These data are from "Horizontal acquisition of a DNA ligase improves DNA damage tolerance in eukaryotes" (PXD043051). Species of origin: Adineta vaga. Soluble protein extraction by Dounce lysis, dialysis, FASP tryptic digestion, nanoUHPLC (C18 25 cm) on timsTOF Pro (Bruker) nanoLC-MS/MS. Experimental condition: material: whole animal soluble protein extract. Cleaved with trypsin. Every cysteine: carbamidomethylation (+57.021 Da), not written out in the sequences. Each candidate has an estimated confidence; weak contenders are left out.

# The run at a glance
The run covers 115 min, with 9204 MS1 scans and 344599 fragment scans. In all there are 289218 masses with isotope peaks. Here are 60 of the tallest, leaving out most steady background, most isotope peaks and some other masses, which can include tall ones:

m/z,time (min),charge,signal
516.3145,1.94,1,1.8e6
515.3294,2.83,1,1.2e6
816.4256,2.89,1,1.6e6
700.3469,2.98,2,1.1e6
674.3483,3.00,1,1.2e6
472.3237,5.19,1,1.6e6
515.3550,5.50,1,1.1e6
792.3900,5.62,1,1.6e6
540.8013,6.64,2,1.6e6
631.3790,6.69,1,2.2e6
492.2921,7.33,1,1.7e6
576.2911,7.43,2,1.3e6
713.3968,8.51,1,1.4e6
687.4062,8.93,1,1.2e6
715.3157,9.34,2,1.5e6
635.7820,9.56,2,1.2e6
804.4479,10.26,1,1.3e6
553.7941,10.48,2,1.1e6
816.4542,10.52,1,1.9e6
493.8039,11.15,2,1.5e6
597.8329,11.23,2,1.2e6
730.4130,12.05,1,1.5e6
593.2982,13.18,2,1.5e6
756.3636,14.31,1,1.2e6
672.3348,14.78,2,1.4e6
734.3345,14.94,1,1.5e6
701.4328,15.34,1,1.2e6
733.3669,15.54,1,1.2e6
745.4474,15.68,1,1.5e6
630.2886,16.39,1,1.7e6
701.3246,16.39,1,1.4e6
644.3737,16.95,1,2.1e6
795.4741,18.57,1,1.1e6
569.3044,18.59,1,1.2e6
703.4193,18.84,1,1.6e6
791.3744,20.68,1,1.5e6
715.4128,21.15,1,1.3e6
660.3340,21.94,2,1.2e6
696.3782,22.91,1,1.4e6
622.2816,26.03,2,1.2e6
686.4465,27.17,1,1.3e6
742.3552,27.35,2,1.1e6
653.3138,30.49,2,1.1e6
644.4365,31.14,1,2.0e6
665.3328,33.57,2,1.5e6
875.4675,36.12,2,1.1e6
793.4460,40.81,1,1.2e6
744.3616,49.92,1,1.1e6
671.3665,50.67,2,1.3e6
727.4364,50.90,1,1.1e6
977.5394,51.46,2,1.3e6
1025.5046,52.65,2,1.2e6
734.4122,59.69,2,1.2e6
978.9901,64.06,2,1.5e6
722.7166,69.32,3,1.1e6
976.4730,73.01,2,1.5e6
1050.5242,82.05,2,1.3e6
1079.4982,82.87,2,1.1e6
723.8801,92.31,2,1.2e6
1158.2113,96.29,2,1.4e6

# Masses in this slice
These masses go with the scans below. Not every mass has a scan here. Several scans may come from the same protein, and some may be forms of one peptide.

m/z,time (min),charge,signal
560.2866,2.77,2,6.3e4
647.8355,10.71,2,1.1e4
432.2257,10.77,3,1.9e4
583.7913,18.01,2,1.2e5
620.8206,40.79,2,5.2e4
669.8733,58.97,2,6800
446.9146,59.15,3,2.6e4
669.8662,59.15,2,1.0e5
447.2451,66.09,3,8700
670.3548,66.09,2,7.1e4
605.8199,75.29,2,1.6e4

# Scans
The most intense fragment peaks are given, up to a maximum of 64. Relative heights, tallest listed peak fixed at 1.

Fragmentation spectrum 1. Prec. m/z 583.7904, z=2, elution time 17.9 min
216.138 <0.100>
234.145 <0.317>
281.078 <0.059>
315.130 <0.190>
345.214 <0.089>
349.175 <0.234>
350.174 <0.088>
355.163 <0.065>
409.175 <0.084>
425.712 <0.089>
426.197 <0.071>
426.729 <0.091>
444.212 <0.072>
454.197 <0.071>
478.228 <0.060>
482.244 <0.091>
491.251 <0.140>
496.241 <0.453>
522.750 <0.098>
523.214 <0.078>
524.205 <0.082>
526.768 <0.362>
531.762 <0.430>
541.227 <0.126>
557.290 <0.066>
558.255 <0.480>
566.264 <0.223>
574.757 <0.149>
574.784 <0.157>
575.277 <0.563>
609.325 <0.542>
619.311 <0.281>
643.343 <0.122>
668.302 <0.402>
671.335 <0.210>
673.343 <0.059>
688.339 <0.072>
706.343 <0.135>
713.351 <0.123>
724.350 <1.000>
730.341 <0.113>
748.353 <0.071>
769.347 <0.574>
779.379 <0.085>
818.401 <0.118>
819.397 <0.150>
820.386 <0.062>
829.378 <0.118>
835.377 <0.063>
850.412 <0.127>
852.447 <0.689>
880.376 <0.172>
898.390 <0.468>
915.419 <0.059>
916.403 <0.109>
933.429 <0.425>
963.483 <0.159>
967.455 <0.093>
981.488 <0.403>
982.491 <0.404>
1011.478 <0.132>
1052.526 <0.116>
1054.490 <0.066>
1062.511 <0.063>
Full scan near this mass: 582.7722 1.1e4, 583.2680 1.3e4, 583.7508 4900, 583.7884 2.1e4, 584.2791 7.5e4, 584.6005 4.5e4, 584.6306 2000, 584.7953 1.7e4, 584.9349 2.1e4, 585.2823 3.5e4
Best candidate: NAEKDIFDSK
Assignment confidence: 0.99
Alternatives: none
Fragment assignments:
216.138 <0.100> y2-H2O+
234.145 <0.317> y2+
281.078 <0.059> none
315.130 <0.190> b3+
345.214 <0.089> none
349.175 <0.234> y3+
350.174 <0.088> none
355.163 <0.065> none
409.175 <0.084> none
425.712 <0.089> none
426.197 <0.071> b4-NH3+
426.729 <0.091> y7++
444.212 <0.072> int. AEKD
454.197 <0.071> none
478.228 <0.060> y4-H2O+
482.244 <0.091> y8-H2O++
491.251 <0.140> y8++
496.241 <0.453> y4+
522.750 <0.098> none
523.214 <0.078> none
524.205 <0.082> none
526.768 <0.362> y9++
531.762 <0.430> none
541.227 <0.126> b5-NH3+
557.290 <0.066> none
558.255 <0.480> b5+
566.264 <0.223> none
574.757 <0.149> none
574.784 <0.157> precursor-H2O++
575.277 <0.563> precursor-NH3++
609.325 <0.542> y5+
619.311 <0.281> none
643.343 <0.122> a6+
668.302 <0.402> none
671.335 <0.210> b6+
673.343 <0.059> none
688.339 <0.072> none
706.343 <0.135> y6-H2O+
713.351 <0.123> none
724.350 <1.000> y6+
730.341 <0.113> none
748.353 <0.071> none
769.347 <0.574> none
779.379 <0.085> none
818.401 <0.118> b7+
819.397 <0.150> none
820.386 <0.062> none
829.378 <0.118> none
835.377 <0.063> none
850.412 <0.127> none
852.447 <0.689> y7+
880.376 <0.172> none
898.390 <0.468> none
915.419 <0.059> b8-H2O+
916.403 <0.109> b8-NH3+
933.429 <0.425> b8+
963.483 <0.159> y8-H2O+
967.455 <0.093> none
981.488 <0.403> y8+
982.491 <0.404> y8+ isotope
1011.478 <0.132> none
1052.526 <0.116> y9+
1054.490 <0.066> none
1062.511 <0.063> none

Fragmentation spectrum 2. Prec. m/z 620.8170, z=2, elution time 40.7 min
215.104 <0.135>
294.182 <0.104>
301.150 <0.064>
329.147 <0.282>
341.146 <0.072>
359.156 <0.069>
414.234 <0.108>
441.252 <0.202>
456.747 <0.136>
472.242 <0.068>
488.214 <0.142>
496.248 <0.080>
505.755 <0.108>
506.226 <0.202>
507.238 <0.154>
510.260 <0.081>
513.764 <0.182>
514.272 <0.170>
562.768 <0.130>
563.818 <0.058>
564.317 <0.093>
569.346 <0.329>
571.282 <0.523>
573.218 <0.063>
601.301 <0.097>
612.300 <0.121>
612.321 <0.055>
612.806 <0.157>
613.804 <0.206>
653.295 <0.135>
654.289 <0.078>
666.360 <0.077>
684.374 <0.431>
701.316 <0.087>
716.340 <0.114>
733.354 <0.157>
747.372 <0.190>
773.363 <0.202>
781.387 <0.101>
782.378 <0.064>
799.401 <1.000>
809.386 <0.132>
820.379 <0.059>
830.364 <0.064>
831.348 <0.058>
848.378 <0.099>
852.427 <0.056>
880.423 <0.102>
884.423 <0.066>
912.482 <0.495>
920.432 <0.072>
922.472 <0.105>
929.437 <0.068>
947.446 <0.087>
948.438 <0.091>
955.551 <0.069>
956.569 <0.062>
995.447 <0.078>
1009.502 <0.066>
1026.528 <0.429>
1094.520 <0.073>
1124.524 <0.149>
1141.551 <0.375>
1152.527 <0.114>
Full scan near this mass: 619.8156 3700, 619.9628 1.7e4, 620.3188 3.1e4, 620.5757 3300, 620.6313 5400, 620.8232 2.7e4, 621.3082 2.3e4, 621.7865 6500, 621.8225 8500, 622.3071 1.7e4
Best candidate: VDNLDDKFFK
Assignment confidence: 0.99
Alternatives: none
Fragment assignments:
215.104 <0.135> b2+
294.182 <0.104> y2+
301.150 <0.064> a3+
329.147 <0.282> b3+
341.146 <0.072> none
359.156 <0.069> int. DDK
414.234 <0.108> none
441.252 <0.202> y3+
456.747 <0.136> y7++
472.242 <0.068> int. LDDK
488.214 <0.142> none
496.248 <0.080> none
505.755 <0.108> none
506.226 <0.202> int. DDKF
507.238 <0.154> none
510.260 <0.081> none
513.764 <0.182> y8++
514.272 <0.170> none
562.768 <0.130> y9-NH3++
563.818 <0.058> none
564.317 <0.093> none
569.346 <0.329> y4+
571.282 <0.523> y9++
573.218 <0.063> none
601.301 <0.097> none
612.300 <0.121> precursor-NH3++
612.321 <0.055> none
612.806 <0.157> precursor-NH3++ isotope
613.804 <0.206> none
653.295 <0.135> none
654.289 <0.078> none
666.360 <0.077> y5-H2O+
684.374 <0.431> y5+
701.316 <0.087> none
716.340 <0.114> none
733.354 <0.157> none
747.372 <0.190> none
773.363 <0.202> none
781.387 <0.101> y6-H2O+
782.378 <0.064> b7-H2O+
799.401 <1.000> y6+
809.386 <0.132> none
820.379 <0.059> none
830.364 <0.064> none
831.348 <0.058> none
848.378 <0.099> none
852.427 <0.056> none
880.423 <0.102> none
884.423 <0.066> none
912.482 <0.495> y7+
920.432 <0.072> none
922.472 <0.105> none
929.437 <0.068> b8-H2O+
947.446 <0.087> b8+
948.438 <0.091> none
955.551 <0.069> none
956.569 <0.062> none
995.447 <0.078> none
1009.502 <0.066> y8-NH3+
1026.528 <0.429> y8+
1094.520 <0.073> b9+
1124.524 <0.149> y9-NH3+
1141.551 <0.375> y9+
1152.527 <0.114> none

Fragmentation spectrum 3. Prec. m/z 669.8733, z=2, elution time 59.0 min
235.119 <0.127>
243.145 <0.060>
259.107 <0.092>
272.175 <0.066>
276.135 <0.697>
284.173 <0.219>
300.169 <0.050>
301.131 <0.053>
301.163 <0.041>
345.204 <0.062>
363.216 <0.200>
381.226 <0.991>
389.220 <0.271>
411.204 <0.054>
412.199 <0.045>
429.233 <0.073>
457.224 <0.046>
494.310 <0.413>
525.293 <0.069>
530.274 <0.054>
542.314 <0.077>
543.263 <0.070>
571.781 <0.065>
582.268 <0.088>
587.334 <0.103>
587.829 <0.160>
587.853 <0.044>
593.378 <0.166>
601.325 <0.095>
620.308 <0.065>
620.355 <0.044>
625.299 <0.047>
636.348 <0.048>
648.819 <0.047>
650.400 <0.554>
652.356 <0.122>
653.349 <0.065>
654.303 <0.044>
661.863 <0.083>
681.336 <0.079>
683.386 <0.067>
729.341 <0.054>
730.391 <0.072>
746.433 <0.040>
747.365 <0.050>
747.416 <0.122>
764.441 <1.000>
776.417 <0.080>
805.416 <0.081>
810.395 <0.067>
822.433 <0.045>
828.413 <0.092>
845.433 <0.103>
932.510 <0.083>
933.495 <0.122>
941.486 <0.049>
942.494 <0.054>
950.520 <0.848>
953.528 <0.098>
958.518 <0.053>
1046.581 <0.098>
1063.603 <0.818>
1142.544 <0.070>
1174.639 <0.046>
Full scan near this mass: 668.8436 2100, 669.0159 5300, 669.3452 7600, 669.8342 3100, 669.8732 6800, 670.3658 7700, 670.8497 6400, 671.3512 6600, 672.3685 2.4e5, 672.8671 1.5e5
Best candidate: FQLWNGVLPHK
Assignment confidence: 0.99
Alternatives: none
Fragment assignments:
235.119 <0.127> int. PH
243.145 <0.060> none
259.107 <0.092> b2-NH3+
272.175 <0.066> int. LW-CO
276.135 <0.697> b2+
284.173 <0.219> y2+
300.169 <0.050> int. LW
301.131 <0.053> int. WN
301.163 <0.041> none
345.204 <0.062> none
363.216 <0.200> y3-H2O+
381.226 <0.991> y3+
389.220 <0.271> b3+
411.204 <0.054> none
412.199 <0.045> none
429.233 <0.073> none
457.224 <0.046> int. WNGV
494.310 <0.413> y4+
525.293 <0.069> none
530.274 <0.054> none
542.314 <0.077> none
543.263 <0.070> none
571.781 <0.065> none
582.268 <0.088> none
587.334 <0.103> none
587.829 <0.160> y10-NH3++
587.853 <0.044> none
593.378 <0.166> y5+
601.325 <0.095> none
620.308 <0.065> none
620.355 <0.044> none
625.299 <0.047> none
636.348 <0.048> none
648.819 <0.047> none
650.400 <0.554> y6+
652.356 <0.122> none
653.349 <0.065> none
654.303 <0.044> none
661.863 <0.083> none
681.336 <0.079> none
683.386 <0.067> none
729.341 <0.054> b6-NH3+
730.391 <0.072> none
746.433 <0.040> none
747.365 <0.050> none
747.416 <0.122> y7-NH3+
764.441 <1.000> y7+
776.417 <0.080> none
805.416 <0.081> none
810.395 <0.067> none
822.433 <0.045> none
828.413 <0.092> b7-NH3+
845.433 <0.103> b7+
932.510 <0.083> none
933.495 <0.122> y8-NH3+
941.486 <0.049> b8-NH3+
942.494 <0.054> b8-NH3+ isotope
950.520 <0.848> y8+
953.528 <0.098> none
958.518 <0.053> b8+
1046.581 <0.098> y9-NH3+
1063.603 <0.818> y9+
1142.544 <0.070> none
1174.639 <0.046> none

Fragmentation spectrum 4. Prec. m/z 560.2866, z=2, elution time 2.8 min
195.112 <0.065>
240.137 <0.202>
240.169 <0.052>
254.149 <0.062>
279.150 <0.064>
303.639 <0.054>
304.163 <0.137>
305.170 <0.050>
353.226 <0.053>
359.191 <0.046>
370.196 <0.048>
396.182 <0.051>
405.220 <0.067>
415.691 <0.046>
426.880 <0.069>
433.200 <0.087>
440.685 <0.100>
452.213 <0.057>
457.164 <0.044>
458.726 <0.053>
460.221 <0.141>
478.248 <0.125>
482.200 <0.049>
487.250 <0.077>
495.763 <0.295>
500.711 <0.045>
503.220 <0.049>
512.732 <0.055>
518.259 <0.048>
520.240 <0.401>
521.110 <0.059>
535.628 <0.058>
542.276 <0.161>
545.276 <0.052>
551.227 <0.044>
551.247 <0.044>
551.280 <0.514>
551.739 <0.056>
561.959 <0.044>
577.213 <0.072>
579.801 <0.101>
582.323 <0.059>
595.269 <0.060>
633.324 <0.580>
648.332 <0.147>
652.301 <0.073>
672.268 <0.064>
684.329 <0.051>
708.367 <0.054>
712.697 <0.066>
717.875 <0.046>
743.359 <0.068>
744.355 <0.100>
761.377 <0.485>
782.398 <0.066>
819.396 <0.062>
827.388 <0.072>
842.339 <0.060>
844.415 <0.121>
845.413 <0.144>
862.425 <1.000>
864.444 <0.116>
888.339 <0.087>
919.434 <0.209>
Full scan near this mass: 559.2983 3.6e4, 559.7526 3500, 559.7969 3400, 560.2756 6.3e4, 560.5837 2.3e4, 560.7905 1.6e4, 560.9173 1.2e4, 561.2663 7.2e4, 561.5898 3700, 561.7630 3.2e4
Best candidate: no peptide assigned

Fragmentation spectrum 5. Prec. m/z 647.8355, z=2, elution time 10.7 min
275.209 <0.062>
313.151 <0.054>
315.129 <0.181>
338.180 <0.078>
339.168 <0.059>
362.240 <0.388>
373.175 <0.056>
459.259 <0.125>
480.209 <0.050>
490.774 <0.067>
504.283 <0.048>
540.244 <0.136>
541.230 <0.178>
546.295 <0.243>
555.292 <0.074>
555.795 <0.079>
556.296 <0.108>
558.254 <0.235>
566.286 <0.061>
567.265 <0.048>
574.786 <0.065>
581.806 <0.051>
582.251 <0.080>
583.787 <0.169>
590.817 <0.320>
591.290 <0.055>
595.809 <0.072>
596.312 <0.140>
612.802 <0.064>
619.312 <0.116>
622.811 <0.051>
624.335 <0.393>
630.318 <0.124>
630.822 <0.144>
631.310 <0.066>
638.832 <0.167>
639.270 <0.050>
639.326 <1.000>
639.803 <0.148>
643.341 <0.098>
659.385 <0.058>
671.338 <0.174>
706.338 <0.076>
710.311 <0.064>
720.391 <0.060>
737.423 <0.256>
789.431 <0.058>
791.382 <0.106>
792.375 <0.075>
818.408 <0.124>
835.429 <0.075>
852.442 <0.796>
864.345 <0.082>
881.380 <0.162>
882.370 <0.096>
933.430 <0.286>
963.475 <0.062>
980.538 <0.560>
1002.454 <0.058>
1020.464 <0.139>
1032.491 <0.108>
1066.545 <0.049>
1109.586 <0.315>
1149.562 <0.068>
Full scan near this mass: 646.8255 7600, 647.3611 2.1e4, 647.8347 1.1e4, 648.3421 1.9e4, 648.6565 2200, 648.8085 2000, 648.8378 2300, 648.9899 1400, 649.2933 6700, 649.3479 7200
Relative to scan 1, the neutral mass is about 128.09 Da heavier. Shared peaks include scan 1's b3+, b5+, b6+, b7+ and b8+. Shifted by that mass: that scan's y2+ to 362.24 (y3+ here), y4+ to 624.34 (y5+ here), y5+ to 737.42 (y6+ here), y6+ to 852.44 (y7+ here), y7+ to 980.54 (y8+ here).
Best candidate: NAEKDIFDSKK
Assignment confidence: 0.99
Alternatives: none
Fragment assignments:
275.209 <0.062> y2+
313.151 <0.054> none
315.129 <0.181> b3+
338.180 <0.078> none
339.168 <0.059> none
362.240 <0.388> y3+
373.175 <0.056> int. EKD
459.259 <0.125> y4-H2O+
480.209 <0.050> none
490.774 <0.067> y8++
504.283 <0.048> int. KDIF
540.244 <0.136> b5-H2O+
541.230 <0.178> b5-NH3+
546.295 <0.243> y9-H2O++
555.292 <0.074> y9++
555.795 <0.079> y9++ isotope
556.296 <0.108> y9++ 2nd isotope
558.254 <0.235> b5+
566.286 <0.061> none
567.265 <0.048> none
574.786 <0.065> b10++
581.806 <0.051> y10-H2O++
582.251 <0.080> none
583.787 <0.169> none
590.817 <0.320> y10++
591.290 <0.055> none
595.809 <0.072> none
596.312 <0.140> none
612.802 <0.064> none
619.312 <0.116> none
622.811 <0.051> none
624.335 <0.393> y5+
630.318 <0.124> none
630.822 <0.144> none
631.310 <0.066> none
638.832 <0.167> precursor-H2O++
639.270 <0.050> none
639.326 <1.000> precursor-NH3++
639.803 <0.148> none
643.341 <0.098> a6+
659.385 <0.058> none
671.338 <0.174> b6+
706.338 <0.076> none
710.311 <0.064> none
720.391 <0.060> y6-NH3+
737.423 <0.256> y6+
789.431 <0.058> none
791.382 <0.106> none
792.375 <0.075> none
818.408 <0.124> b7+
835.429 <0.075> y7-NH3+
852.442 <0.796> y7+
864.345 <0.082> none
881.380 <0.162> none
882.370 <0.096> none
933.430 <0.286> b8+
963.475 <0.062> none
980.538 <0.560> y8+
1002.454 <0.058> b9-H2O+
1020.464 <0.139> b9+
1032.491 <0.108> none
1066.545 <0.049> none
1109.586 <0.315> y9+
1149.562 <0.068> none

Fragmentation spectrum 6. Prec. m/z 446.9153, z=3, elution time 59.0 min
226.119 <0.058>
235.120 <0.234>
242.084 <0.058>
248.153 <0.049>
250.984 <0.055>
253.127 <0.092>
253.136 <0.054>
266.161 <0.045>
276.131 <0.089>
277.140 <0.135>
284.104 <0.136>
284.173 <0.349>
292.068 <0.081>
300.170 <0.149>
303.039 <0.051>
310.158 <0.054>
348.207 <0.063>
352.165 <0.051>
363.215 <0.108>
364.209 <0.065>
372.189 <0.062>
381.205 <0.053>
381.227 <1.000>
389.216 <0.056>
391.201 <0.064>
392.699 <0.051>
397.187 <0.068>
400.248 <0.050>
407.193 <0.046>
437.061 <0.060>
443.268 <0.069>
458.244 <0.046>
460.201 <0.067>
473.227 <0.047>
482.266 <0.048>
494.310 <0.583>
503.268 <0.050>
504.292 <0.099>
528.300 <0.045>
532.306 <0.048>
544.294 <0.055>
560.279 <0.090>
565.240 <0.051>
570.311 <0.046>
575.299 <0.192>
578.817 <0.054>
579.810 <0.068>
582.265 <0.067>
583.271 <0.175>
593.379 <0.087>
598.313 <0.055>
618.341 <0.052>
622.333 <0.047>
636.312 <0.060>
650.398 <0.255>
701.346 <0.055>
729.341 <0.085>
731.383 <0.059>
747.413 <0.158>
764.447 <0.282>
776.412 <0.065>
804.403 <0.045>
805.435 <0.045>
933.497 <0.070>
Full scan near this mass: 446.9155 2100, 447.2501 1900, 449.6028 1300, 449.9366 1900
The same neutral mass as scan 3, at another charge and at about the same time. Recurring here: scan 3's b2+, b3+, y2+, y3+, y4+, y5+, y6+ and y7+.
Best candidate: FQLWNGVLPHK
Assignment confidence: 0.99
Alternatives: none
Fragment assignments:
226.119 <0.058> none
235.120 <0.234> int. PH
242.084 <0.058> none
248.153 <0.049> none
250.984 <0.055> none
253.127 <0.092> none
253.136 <0.054> none
266.161 <0.045> y2-H2O+
276.131 <0.089> b2+
277.140 <0.135> none
284.104 <0.136> none
284.173 <0.349> y2+
292.068 <0.081> none
300.170 <0.149> int. LW
303.039 <0.051> none
310.158 <0.054> none
348.207 <0.063> int. LPH
352.165 <0.051> none
363.215 <0.108> y3-H2O+
364.209 <0.065> none
372.189 <0.062> b3-NH3+
381.205 <0.053> none
381.227 <1.000> y3+
389.216 <0.056> b3+
391.201 <0.064> none
392.699 <0.051> none
397.187 <0.068> none
400.248 <0.050> none
407.193 <0.046> none
437.061 <0.060> none
443.268 <0.069> none
458.244 <0.046> none
460.201 <0.067> none
473.227 <0.047> none
482.266 <0.048> none
494.310 <0.583> y4+
503.268 <0.050> none
504.292 <0.099> none
528.300 <0.045> none
532.306 <0.048> y9++
544.294 <0.055> none
560.279 <0.090> none
565.240 <0.051> none
570.311 <0.046> none
575.299 <0.192> b4+
578.817 <0.054> none
579.810 <0.068> none
582.265 <0.067> none
583.271 <0.175> none
593.379 <0.087> y5+
598.313 <0.055> none
618.341 <0.052> none
622.333 <0.047> none
636.312 <0.060> none
650.398 <0.255> y6+
701.346 <0.055> none
729.341 <0.085> b6-NH3+
731.383 <0.059> none
747.413 <0.158> y7-NH3+
764.447 <0.282> y7+
776.412 <0.065> none
804.403 <0.045> none
805.435 <0.045> none
933.497 <0.070> y8-NH3+

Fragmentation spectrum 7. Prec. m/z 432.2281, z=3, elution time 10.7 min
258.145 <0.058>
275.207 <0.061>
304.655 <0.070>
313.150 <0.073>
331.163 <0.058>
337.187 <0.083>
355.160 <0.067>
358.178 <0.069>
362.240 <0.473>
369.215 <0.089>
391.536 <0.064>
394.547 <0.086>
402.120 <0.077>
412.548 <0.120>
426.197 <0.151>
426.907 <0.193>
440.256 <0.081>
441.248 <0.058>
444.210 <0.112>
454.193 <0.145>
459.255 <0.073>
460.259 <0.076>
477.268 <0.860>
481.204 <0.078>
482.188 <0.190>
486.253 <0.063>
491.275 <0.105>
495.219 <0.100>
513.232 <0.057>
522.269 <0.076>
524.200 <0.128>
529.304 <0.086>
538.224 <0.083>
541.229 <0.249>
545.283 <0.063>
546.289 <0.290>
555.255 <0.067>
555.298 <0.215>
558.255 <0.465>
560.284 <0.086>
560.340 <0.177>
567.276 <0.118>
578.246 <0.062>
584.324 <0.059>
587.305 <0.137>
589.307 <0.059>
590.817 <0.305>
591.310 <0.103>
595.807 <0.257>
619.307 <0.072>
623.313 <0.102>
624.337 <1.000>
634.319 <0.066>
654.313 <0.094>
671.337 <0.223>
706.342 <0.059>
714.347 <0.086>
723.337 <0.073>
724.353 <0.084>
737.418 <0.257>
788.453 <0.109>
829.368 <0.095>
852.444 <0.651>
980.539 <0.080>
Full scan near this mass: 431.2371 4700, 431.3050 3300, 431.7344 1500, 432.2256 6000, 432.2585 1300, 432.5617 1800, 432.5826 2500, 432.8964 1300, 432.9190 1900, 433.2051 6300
Same neutral mass as scan 5, at another charge and at about the same time. Recurring here: scan 5's y2+, y3+, y5+, y6+, y7+, y8+, y9++ and y10++.
Best candidate: NAEKDIFDSKK
Assignment confidence: 0.99
Alternatives: none
Fragment assignments:
258.145 <0.058> int. EK
275.207 <0.061> y2+
304.655 <0.070> none
313.150 <0.073> int. DSK-H2O
331.163 <0.058> int. DSK
337.187 <0.083> none
355.160 <0.067> none
358.178 <0.069> none
362.240 <0.473> y3+
369.215 <0.089> y6++
391.536 <0.064> none
394.547 <0.086> none
402.120 <0.077> none
412.548 <0.120> none
426.197 <0.151> b4-NH3+
426.907 <0.193> none
440.256 <0.081> none
441.248 <0.058> none
444.210 <0.112> int. AEKD
454.193 <0.145> none
459.255 <0.073> y4-H2O+
460.259 <0.076> none
477.268 <0.860> y4+
481.204 <0.078> none
482.188 <0.190> none
486.253 <0.063> int. EKDI
491.275 <0.105> none
495.219 <0.100> none
513.232 <0.057> none
522.269 <0.076> none
524.200 <0.128> none
529.304 <0.086> none
538.224 <0.083> none
541.229 <0.249> b5-NH3+
545.283 <0.063> none
546.289 <0.290> y9-H2O++
555.255 <0.067> none
555.298 <0.215> y9++
558.255 <0.465> b5+
560.284 <0.086> none
560.340 <0.177> none
567.276 <0.118> none
578.246 <0.062> none
584.324 <0.059> none
587.305 <0.137> none
589.307 <0.059> none
590.817 <0.305> y10++
591.310 <0.103> none
595.807 <0.257> none
619.307 <0.072> none
623.313 <0.102> none
624.337 <1.000> y5+
634.319 <0.066> none
654.313 <0.094> b6-NH3+
671.337 <0.223> b6+
706.342 <0.059> none
714.347 <0.086> none
723.337 <0.073> none
724.353 <0.084> none
737.418 <0.257> y6+
788.453 <0.109> none
829.368 <0.095> none
852.444 <0.651> y7+
980.539 <0.080> y8+

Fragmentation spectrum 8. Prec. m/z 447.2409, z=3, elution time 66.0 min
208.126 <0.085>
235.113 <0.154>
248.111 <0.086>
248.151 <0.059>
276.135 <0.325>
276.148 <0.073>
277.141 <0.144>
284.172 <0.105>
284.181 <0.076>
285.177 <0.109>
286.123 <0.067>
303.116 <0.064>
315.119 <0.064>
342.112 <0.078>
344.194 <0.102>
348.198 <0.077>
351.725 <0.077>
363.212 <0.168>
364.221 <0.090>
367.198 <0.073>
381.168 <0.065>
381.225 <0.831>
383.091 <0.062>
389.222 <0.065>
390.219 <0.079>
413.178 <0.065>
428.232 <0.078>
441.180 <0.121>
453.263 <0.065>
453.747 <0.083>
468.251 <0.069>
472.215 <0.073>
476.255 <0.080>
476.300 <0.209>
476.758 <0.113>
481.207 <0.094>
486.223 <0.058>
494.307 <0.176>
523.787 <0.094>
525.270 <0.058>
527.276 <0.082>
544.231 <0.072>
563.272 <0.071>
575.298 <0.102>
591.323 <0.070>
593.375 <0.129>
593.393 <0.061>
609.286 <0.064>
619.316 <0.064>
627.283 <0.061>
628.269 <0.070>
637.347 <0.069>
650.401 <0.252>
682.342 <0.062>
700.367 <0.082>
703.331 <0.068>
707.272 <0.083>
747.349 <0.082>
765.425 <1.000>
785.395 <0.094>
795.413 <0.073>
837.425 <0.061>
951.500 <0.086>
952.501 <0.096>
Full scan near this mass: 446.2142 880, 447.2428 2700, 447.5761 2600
Against scan 3, this peptide measures about 0.97 Da heavier. Recurring here: that scan's b2+, b3+, y2+, y3+, y4+, y5+ and y6+. Moved by the same mass: scan 3's y7+ to 765.43, y8+ to 951.50.
Best candidate: FQLWN(deam)GVLPHK
Assignment confidence: 0.99
Alternatives: none
Fragment assignments:
208.126 <0.085> none
235.113 <0.154> none
248.111 <0.086> none
248.151 <0.059> none
276.135 <0.325> b2+
276.148 <0.073> none
277.141 <0.144> none
284.172 <0.105> y2+
284.181 <0.076> none
285.177 <0.109> none
286.123 <0.067> none
303.116 <0.064> none
315.119 <0.064> none
342.112 <0.078> none
344.194 <0.102> none
348.198 <0.077> none
351.725 <0.077> none
363.212 <0.168> y3-H2O+
364.221 <0.090> none
367.198 <0.073> none
381.168 <0.065> none
381.225 <0.831> y3+
383.091 <0.062> none
389.222 <0.065> b3+
390.219 <0.079> none
413.178 <0.065> none
428.232 <0.078> int. QLW
441.180 <0.121> none
453.263 <0.065> none
453.747 <0.083> none
468.251 <0.069> none
472.215 <0.073> none
476.255 <0.080> y8++
476.300 <0.209> y4-H2O+
476.758 <0.113> none
481.207 <0.094> none
486.223 <0.058> none
494.307 <0.176> y4+
523.787 <0.094> none
525.270 <0.058> none
527.276 <0.082> none
544.231 <0.072> none
563.272 <0.071> none
575.298 <0.102> b4+
591.323 <0.070> none
593.375 <0.129> y5+
593.393 <0.061> none
609.286 <0.064> none
619.316 <0.064> none
627.283 <0.061> none
628.269 <0.070> none
637.347 <0.069> none
650.401 <0.252> y6+
682.342 <0.062> none
700.367 <0.082> none
703.331 <0.068> none
707.272 <0.083> none
747.349 <0.082> b6+
765.425 <1.000> y7+
785.395 <0.094> none
795.413 <0.073> none
837.425 <0.061> none
951.500 <0.086> y8+
952.501 <0.096> y8+ isotope

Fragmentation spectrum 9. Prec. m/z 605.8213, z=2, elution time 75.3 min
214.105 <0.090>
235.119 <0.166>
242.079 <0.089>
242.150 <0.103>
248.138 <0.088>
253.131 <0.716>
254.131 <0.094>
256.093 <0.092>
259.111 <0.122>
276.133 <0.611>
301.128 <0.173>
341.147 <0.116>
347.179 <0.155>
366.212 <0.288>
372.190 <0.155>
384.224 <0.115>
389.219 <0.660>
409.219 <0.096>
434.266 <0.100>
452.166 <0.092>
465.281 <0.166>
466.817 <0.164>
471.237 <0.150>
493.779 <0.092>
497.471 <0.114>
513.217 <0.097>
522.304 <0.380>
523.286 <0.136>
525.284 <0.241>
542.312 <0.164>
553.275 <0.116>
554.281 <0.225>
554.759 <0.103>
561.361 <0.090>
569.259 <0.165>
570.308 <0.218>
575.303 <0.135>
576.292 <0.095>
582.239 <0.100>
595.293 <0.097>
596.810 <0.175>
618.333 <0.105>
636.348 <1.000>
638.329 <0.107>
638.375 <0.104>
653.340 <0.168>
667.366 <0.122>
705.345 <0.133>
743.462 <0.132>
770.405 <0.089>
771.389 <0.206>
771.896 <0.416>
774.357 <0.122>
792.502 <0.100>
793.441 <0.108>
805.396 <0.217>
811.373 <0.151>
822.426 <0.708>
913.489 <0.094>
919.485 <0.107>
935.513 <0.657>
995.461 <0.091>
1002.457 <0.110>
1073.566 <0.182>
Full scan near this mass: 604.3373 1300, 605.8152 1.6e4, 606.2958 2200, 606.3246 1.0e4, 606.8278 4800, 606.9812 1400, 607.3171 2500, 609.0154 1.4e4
Relative to scan 6, the neutral mass is about 128.10 Da lighter. Recurring here: scan 6's b2+, b3+ and b4+. Shifted by that mass: that scan's y3+ to 253.13 (y2+ here), y4+ to 366.21 (y3+ here), y5+ to 465.28 (y4+ here), y6+ to 522.30 (y5+ here), y7+ to 636.35 (y6+ here).
Best candidate: FQLWNGVLPH
Assignment confidence: 0.99
Alternatives: none
Fragment assignments:
214.105 <0.090> none
235.119 <0.166> y2-H2O+
242.079 <0.089> none
242.150 <0.103> int. QL
248.138 <0.088> a2+
253.131 <0.716> y2+
254.131 <0.094> none
256.093 <0.092> none
259.111 <0.122> b2-NH3+
276.133 <0.611> b2+
301.128 <0.173> int. WN
341.147 <0.116> none
347.179 <0.155> none
366.212 <0.288> y3+
372.190 <0.155> b3-NH3+
384.224 <0.115> int. NGVL
389.219 <0.660> b3+
409.219 <0.096> none
434.266 <0.100> none
452.166 <0.092> none
465.281 <0.166> y4+
466.817 <0.164> none
471.237 <0.150> int. LWNG
493.779 <0.092> none
497.471 <0.114> none
513.217 <0.097> none
522.304 <0.380> y5+
523.286 <0.136> none
525.284 <0.241> none
542.312 <0.164> none
553.275 <0.116> none
554.281 <0.225> none
554.759 <0.103> none
561.361 <0.090> none
569.259 <0.165> none
570.308 <0.218> none
575.303 <0.135> b4+
576.292 <0.095> none
582.239 <0.100> none
595.293 <0.097> none
596.810 <0.175> precursor-H2O++
618.333 <0.105> none
636.348 <1.000> y6+
638.329 <0.107> none
638.375 <0.104> none
653.340 <0.168> none
667.366 <0.122> none
705.345 <0.133> none
743.462 <0.132> none
770.405 <0.089> none
771.389 <0.206> none
771.896 <0.416> none
774.357 <0.122> none
792.502 <0.100> none
793.441 <0.108> none
805.396 <0.217> y7-NH3+
811.373 <0.151> none
822.426 <0.708> y7+
913.489 <0.094> none
919.485 <0.107> none
935.513 <0.657> y8+
995.461 <0.091> none
1002.457 <0.110> none
1073.566 <0.182> none

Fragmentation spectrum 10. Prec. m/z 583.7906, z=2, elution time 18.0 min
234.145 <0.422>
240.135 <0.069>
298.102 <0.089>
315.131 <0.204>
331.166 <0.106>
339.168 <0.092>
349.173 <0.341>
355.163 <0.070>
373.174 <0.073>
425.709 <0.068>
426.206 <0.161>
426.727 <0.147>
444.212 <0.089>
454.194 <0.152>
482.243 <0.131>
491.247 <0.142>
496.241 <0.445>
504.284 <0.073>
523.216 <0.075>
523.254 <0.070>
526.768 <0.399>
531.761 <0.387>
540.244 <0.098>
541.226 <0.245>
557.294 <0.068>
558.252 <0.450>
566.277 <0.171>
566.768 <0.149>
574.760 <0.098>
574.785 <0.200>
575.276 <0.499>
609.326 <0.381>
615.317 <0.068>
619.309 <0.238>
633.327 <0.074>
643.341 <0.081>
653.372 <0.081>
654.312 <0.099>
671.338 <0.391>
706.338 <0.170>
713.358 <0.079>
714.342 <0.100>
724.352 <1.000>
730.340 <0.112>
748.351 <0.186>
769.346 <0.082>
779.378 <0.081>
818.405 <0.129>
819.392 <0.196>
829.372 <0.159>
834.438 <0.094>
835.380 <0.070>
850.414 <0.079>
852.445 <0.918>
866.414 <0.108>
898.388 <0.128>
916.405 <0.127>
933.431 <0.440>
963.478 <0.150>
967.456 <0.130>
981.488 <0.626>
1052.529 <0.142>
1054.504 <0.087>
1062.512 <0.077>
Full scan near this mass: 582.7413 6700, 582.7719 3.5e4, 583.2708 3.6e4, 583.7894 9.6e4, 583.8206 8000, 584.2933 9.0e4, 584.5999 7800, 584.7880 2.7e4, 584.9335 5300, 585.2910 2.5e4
Same precursor as scan 1 and at about the same time. Shared peaks include scan 1's y5+, y6+, y7+, y7++, y8+, y8++, y9+ and y9++.
Best candidate: NAEKDIFDSK
Assignment confidence: 0.99
Alternatives: none
Fragment assignments:
234.145 <0.422> y2+
240.135 <0.069> none
298.102 <0.089> b3-NH3+
315.131 <0.204> b3+
331.166 <0.106> none
339.168 <0.092> none
349.173 <0.341> y3+
355.163 <0.070> int. EKD-H2O
373.174 <0.073> int. EKD
425.709 <0.068> none
426.206 <0.161> none
426.727 <0.147> y7++
444.212 <0.089> int. AEKD
454.194 <0.152> none
482.243 <0.131> y8-H2O++
491.247 <0.142> y8++
496.241 <0.445> y4+
504.284 <0.073> int. KDIF
523.216 <0.075> none
523.254 <0.070> none
526.768 <0.399> y9++
531.761 <0.387> none
540.244 <0.098> b5-H2O+
541.226 <0.245> b5-NH3+
557.294 <0.068> none
558.252 <0.450> b5+
566.277 <0.171> none
566.768 <0.149> none
574.760 <0.098> none
574.785 <0.200> precursor-H2O++
575.276 <0.499> precursor-NH3++
609.326 <0.381> y5+
615.317 <0.068> none
619.309 <0.238> none
633.327 <0.074> none
643.341 <0.081> a6+
653.372 <0.081> none
654.312 <0.099> b6-NH3+
671.338 <0.391> b6+
706.338 <0.170> y6-H2O+
713.358 <0.079> none
714.342 <0.100> none
724.352 <1.000> y6+
730.340 <0.112> none
748.351 <0.186> none
769.346 <0.082> none
779.378 <0.081> none
818.405 <0.129> b7+
819.392 <0.196> none
829.372 <0.159> none
834.438 <0.094> y7-H2O+
835.380 <0.070> none
850.414 <0.079> none
852.445 <0.918> y7+
866.414 <0.108> none
898.388 <0.128> none
916.405 <0.127> b8-NH3+
933.431 <0.440> b8+
963.478 <0.150> y8-H2O+
967.456 <0.130> none
981.488 <0.626> y8+
1052.529 <0.142> y9+
1054.504 <0.087> none
1062.512 <0.077> none

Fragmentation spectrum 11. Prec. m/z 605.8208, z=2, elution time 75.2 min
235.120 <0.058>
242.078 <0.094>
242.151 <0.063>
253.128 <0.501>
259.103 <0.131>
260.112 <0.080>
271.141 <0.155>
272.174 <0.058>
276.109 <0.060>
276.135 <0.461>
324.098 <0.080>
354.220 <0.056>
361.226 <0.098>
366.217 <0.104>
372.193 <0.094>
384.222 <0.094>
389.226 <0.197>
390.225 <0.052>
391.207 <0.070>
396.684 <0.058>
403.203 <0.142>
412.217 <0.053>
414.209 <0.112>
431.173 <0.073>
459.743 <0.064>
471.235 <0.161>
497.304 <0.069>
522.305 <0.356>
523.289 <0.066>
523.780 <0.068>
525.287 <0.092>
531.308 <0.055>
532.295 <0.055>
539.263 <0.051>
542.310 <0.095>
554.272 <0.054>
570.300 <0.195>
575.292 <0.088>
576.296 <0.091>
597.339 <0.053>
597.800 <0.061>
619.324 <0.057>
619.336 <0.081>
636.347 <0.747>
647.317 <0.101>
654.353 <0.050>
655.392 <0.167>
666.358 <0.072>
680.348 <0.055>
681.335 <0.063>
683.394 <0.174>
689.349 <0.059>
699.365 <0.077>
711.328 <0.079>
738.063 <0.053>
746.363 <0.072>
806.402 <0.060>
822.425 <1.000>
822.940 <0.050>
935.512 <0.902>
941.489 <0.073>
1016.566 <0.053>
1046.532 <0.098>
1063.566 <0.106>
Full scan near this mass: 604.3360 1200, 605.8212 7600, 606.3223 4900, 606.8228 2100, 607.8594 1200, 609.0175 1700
Same precursor as scan 9 and at about the same time. The peaks in common include that scan's b2+, b4+, y2+, y3+, y5+, y6+, y7+ and y8+.
Best candidate: FQLWNGVLPH
Assignment confidence: 0.99
Alternatives: none
Fragment assignments:
235.120 <0.058> y2-H2O+
242.078 <0.094> none
242.151 <0.063> int. QL
253.128 <0.501> y2+
259.103 <0.131> b2-NH3+
260.112 <0.080> none
271.141 <0.155> int. NGV
272.174 <0.058> none
276.109 <0.060> none
276.135 <0.461> b2+
324.098 <0.080> none
354.220 <0.056> none
361.226 <0.098> a3+
366.217 <0.104> y3+
372.193 <0.094> b3-NH3+
384.222 <0.094> int. NGVL
389.226 <0.197> none
390.225 <0.052> none
391.207 <0.070> none
396.684 <0.058> none
403.203 <0.142> y7-NH3++
412.217 <0.053> none
414.209 <0.112> none
431.173 <0.073> none
459.743 <0.064> y8-NH3++
471.235 <0.161> int. LWNG
497.304 <0.069> none
522.305 <0.356> y5+
523.289 <0.066> none
523.780 <0.068> y9-NH3++
525.287 <0.092> none
531.308 <0.055> none
532.295 <0.055> y9++
539.263 <0.051> none
542.310 <0.095> none
554.272 <0.054> none
570.300 <0.195> none
575.292 <0.088> b4+
576.296 <0.091> none
597.339 <0.053> none
597.800 <0.061> none
619.324 <0.057> y6-NH3+
619.336 <0.081> none
636.347 <0.747> y6+
647.317 <0.101> none
654.353 <0.050> none
655.392 <0.167> none
666.358 <0.072> none
680.348 <0.055> none
681.335 <0.063> none
683.394 <0.174> none
689.349 <0.059> b5+
699.365 <0.077> none
711.328 <0.079> none
738.063 <0.053> none
746.363 <0.072> b6+
806.402 <0.060> none
822.425 <1.000> y7+
822.940 <0.050> none
935.512 <0.902> y8+
941.489 <0.073> b8-NH3+
1016.566 <0.053> none
1046.532 <0.098> y9-NH3+
1063.566 <0.106> y9+

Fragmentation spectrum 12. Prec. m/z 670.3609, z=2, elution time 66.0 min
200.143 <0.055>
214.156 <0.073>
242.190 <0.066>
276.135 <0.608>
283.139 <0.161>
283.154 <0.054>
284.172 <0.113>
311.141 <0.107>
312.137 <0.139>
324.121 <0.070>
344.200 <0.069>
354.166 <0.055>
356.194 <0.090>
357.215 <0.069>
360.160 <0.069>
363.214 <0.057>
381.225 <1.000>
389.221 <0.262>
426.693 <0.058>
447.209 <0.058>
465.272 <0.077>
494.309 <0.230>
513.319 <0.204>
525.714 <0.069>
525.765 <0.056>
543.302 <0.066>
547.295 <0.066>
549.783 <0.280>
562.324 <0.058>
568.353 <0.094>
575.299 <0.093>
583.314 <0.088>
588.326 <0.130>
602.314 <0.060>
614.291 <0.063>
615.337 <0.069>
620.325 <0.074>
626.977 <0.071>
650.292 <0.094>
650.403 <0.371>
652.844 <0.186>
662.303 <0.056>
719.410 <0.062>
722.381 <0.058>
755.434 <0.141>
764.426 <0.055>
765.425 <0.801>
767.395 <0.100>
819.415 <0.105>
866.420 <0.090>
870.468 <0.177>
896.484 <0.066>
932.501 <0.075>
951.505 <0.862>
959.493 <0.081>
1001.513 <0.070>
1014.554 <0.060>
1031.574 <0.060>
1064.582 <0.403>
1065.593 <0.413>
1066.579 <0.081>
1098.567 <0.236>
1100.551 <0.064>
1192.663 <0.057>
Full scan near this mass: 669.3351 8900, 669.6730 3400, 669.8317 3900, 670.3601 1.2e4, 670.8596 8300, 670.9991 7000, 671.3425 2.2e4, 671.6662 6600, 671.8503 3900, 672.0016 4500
Same neutral mass as scan 8, at another charge and at about the same time. The peaks in common include that scan's b3+, b4+, y2+, y3+, y4+, y6+, y7+ and y8+.
Best candidate: FQLWN(deam)GVLPHK
Assignment confidence: 0.99
Alternatives: none
Fragment assignments:
200.143 <0.055> none
214.156 <0.073> none
242.190 <0.066> none
276.135 <0.608> b2+
283.139 <0.161> none
283.154 <0.054> none
284.172 <0.113> y2+
311.141 <0.107> none
312.137 <0.139> none
324.121 <0.070> none
344.200 <0.069> none
354.166 <0.055> none
356.194 <0.090> none
357.215 <0.069> none
360.160 <0.069> none
363.214 <0.057> y3-H2O+
381.225 <1.000> y3+
389.221 <0.262> b3+
426.693 <0.058> none
447.209 <0.058> none
465.272 <0.077> none
494.309 <0.230> y4+
513.319 <0.204> none
525.714 <0.069> none
525.765 <0.056> none
543.302 <0.066> none
547.295 <0.066> none
549.783 <0.280> none
562.324 <0.058> none
568.353 <0.094> none
575.299 <0.093> b4+
583.314 <0.088> none
588.326 <0.130> none
602.314 <0.060> none
614.291 <0.063> none
615.337 <0.069> none
620.325 <0.074> none
626.977 <0.071> none
650.292 <0.094> none
650.403 <0.371> y6+
652.844 <0.186> none
662.303 <0.056> none
719.410 <0.062> none
722.381 <0.058> none
755.434 <0.141> none
764.426 <0.055> none
765.425 <0.801> y7+
767.395 <0.100> none
819.415 <0.105> none
866.420 <0.090> none
870.468 <0.177> none
896.484 <0.066> none
932.501 <0.075> none
951.505 <0.862> y8+
959.493 <0.081> b8+
1001.513 <0.070> none
1014.554 <0.060> none
1031.574 <0.060> none
1064.582 <0.403> y9+
1065.593 <0.413> y9+ isotope
1066.579 <0.081> none
1098.567 <0.236> none
1100.551 <0.064> none
1192.663 <0.057> y10+

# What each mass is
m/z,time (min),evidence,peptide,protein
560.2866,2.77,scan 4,no label,-
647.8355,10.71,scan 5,NAEKDIFDSKK,Large ribosomal subunit protein eL6 (A0A818GUF6)
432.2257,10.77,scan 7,NAEKDIFDSKK,Large ribosomal subunit protein eL6 (A0A818GUF6)
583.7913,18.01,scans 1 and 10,NAEKDIFDSK,Large ribosomal subunit protein eL6 (A0A818GUF6)
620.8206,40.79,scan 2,VDNLDDKFFK,Large ribosomal subunit protein eL6 (A0A818GUF6)
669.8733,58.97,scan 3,FQLWNGVLPHK,Large ribosomal subunit protein eL6 (A0A818GUF6)
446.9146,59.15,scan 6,FQLWNGVLPHK,Large ribosomal subunit protein eL6 (A0A818GUF6)
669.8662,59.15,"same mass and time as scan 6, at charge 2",FQLWNGVLPHK,Large ribosomal subunit protein eL6 (A0A818GUF6)
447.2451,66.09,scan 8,FQLWN(deam)GVLPHK,Large ribosomal subunit protein eL6 (A0A818GUF6)
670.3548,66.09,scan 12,FQLWN(deam)GVLPHK,Large ribosomal subunit protein eL6 (A0A818GUF6)
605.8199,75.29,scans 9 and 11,FQLWNGVLPH,Large ribosomal subunit protein eL6 (A0A818GUF6)

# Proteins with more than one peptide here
- Scans 1, 2, 3, 5, 6, 7, 8, 9, 10, 11 and 12: 5 peptides of Large ribosomal subunit protein eL6 (IZO911_LOCUS32911, A0A818GUF6, Adineta steineri). These scans cover residues 235-244, 252-262 and 303-313 of its 316 residues.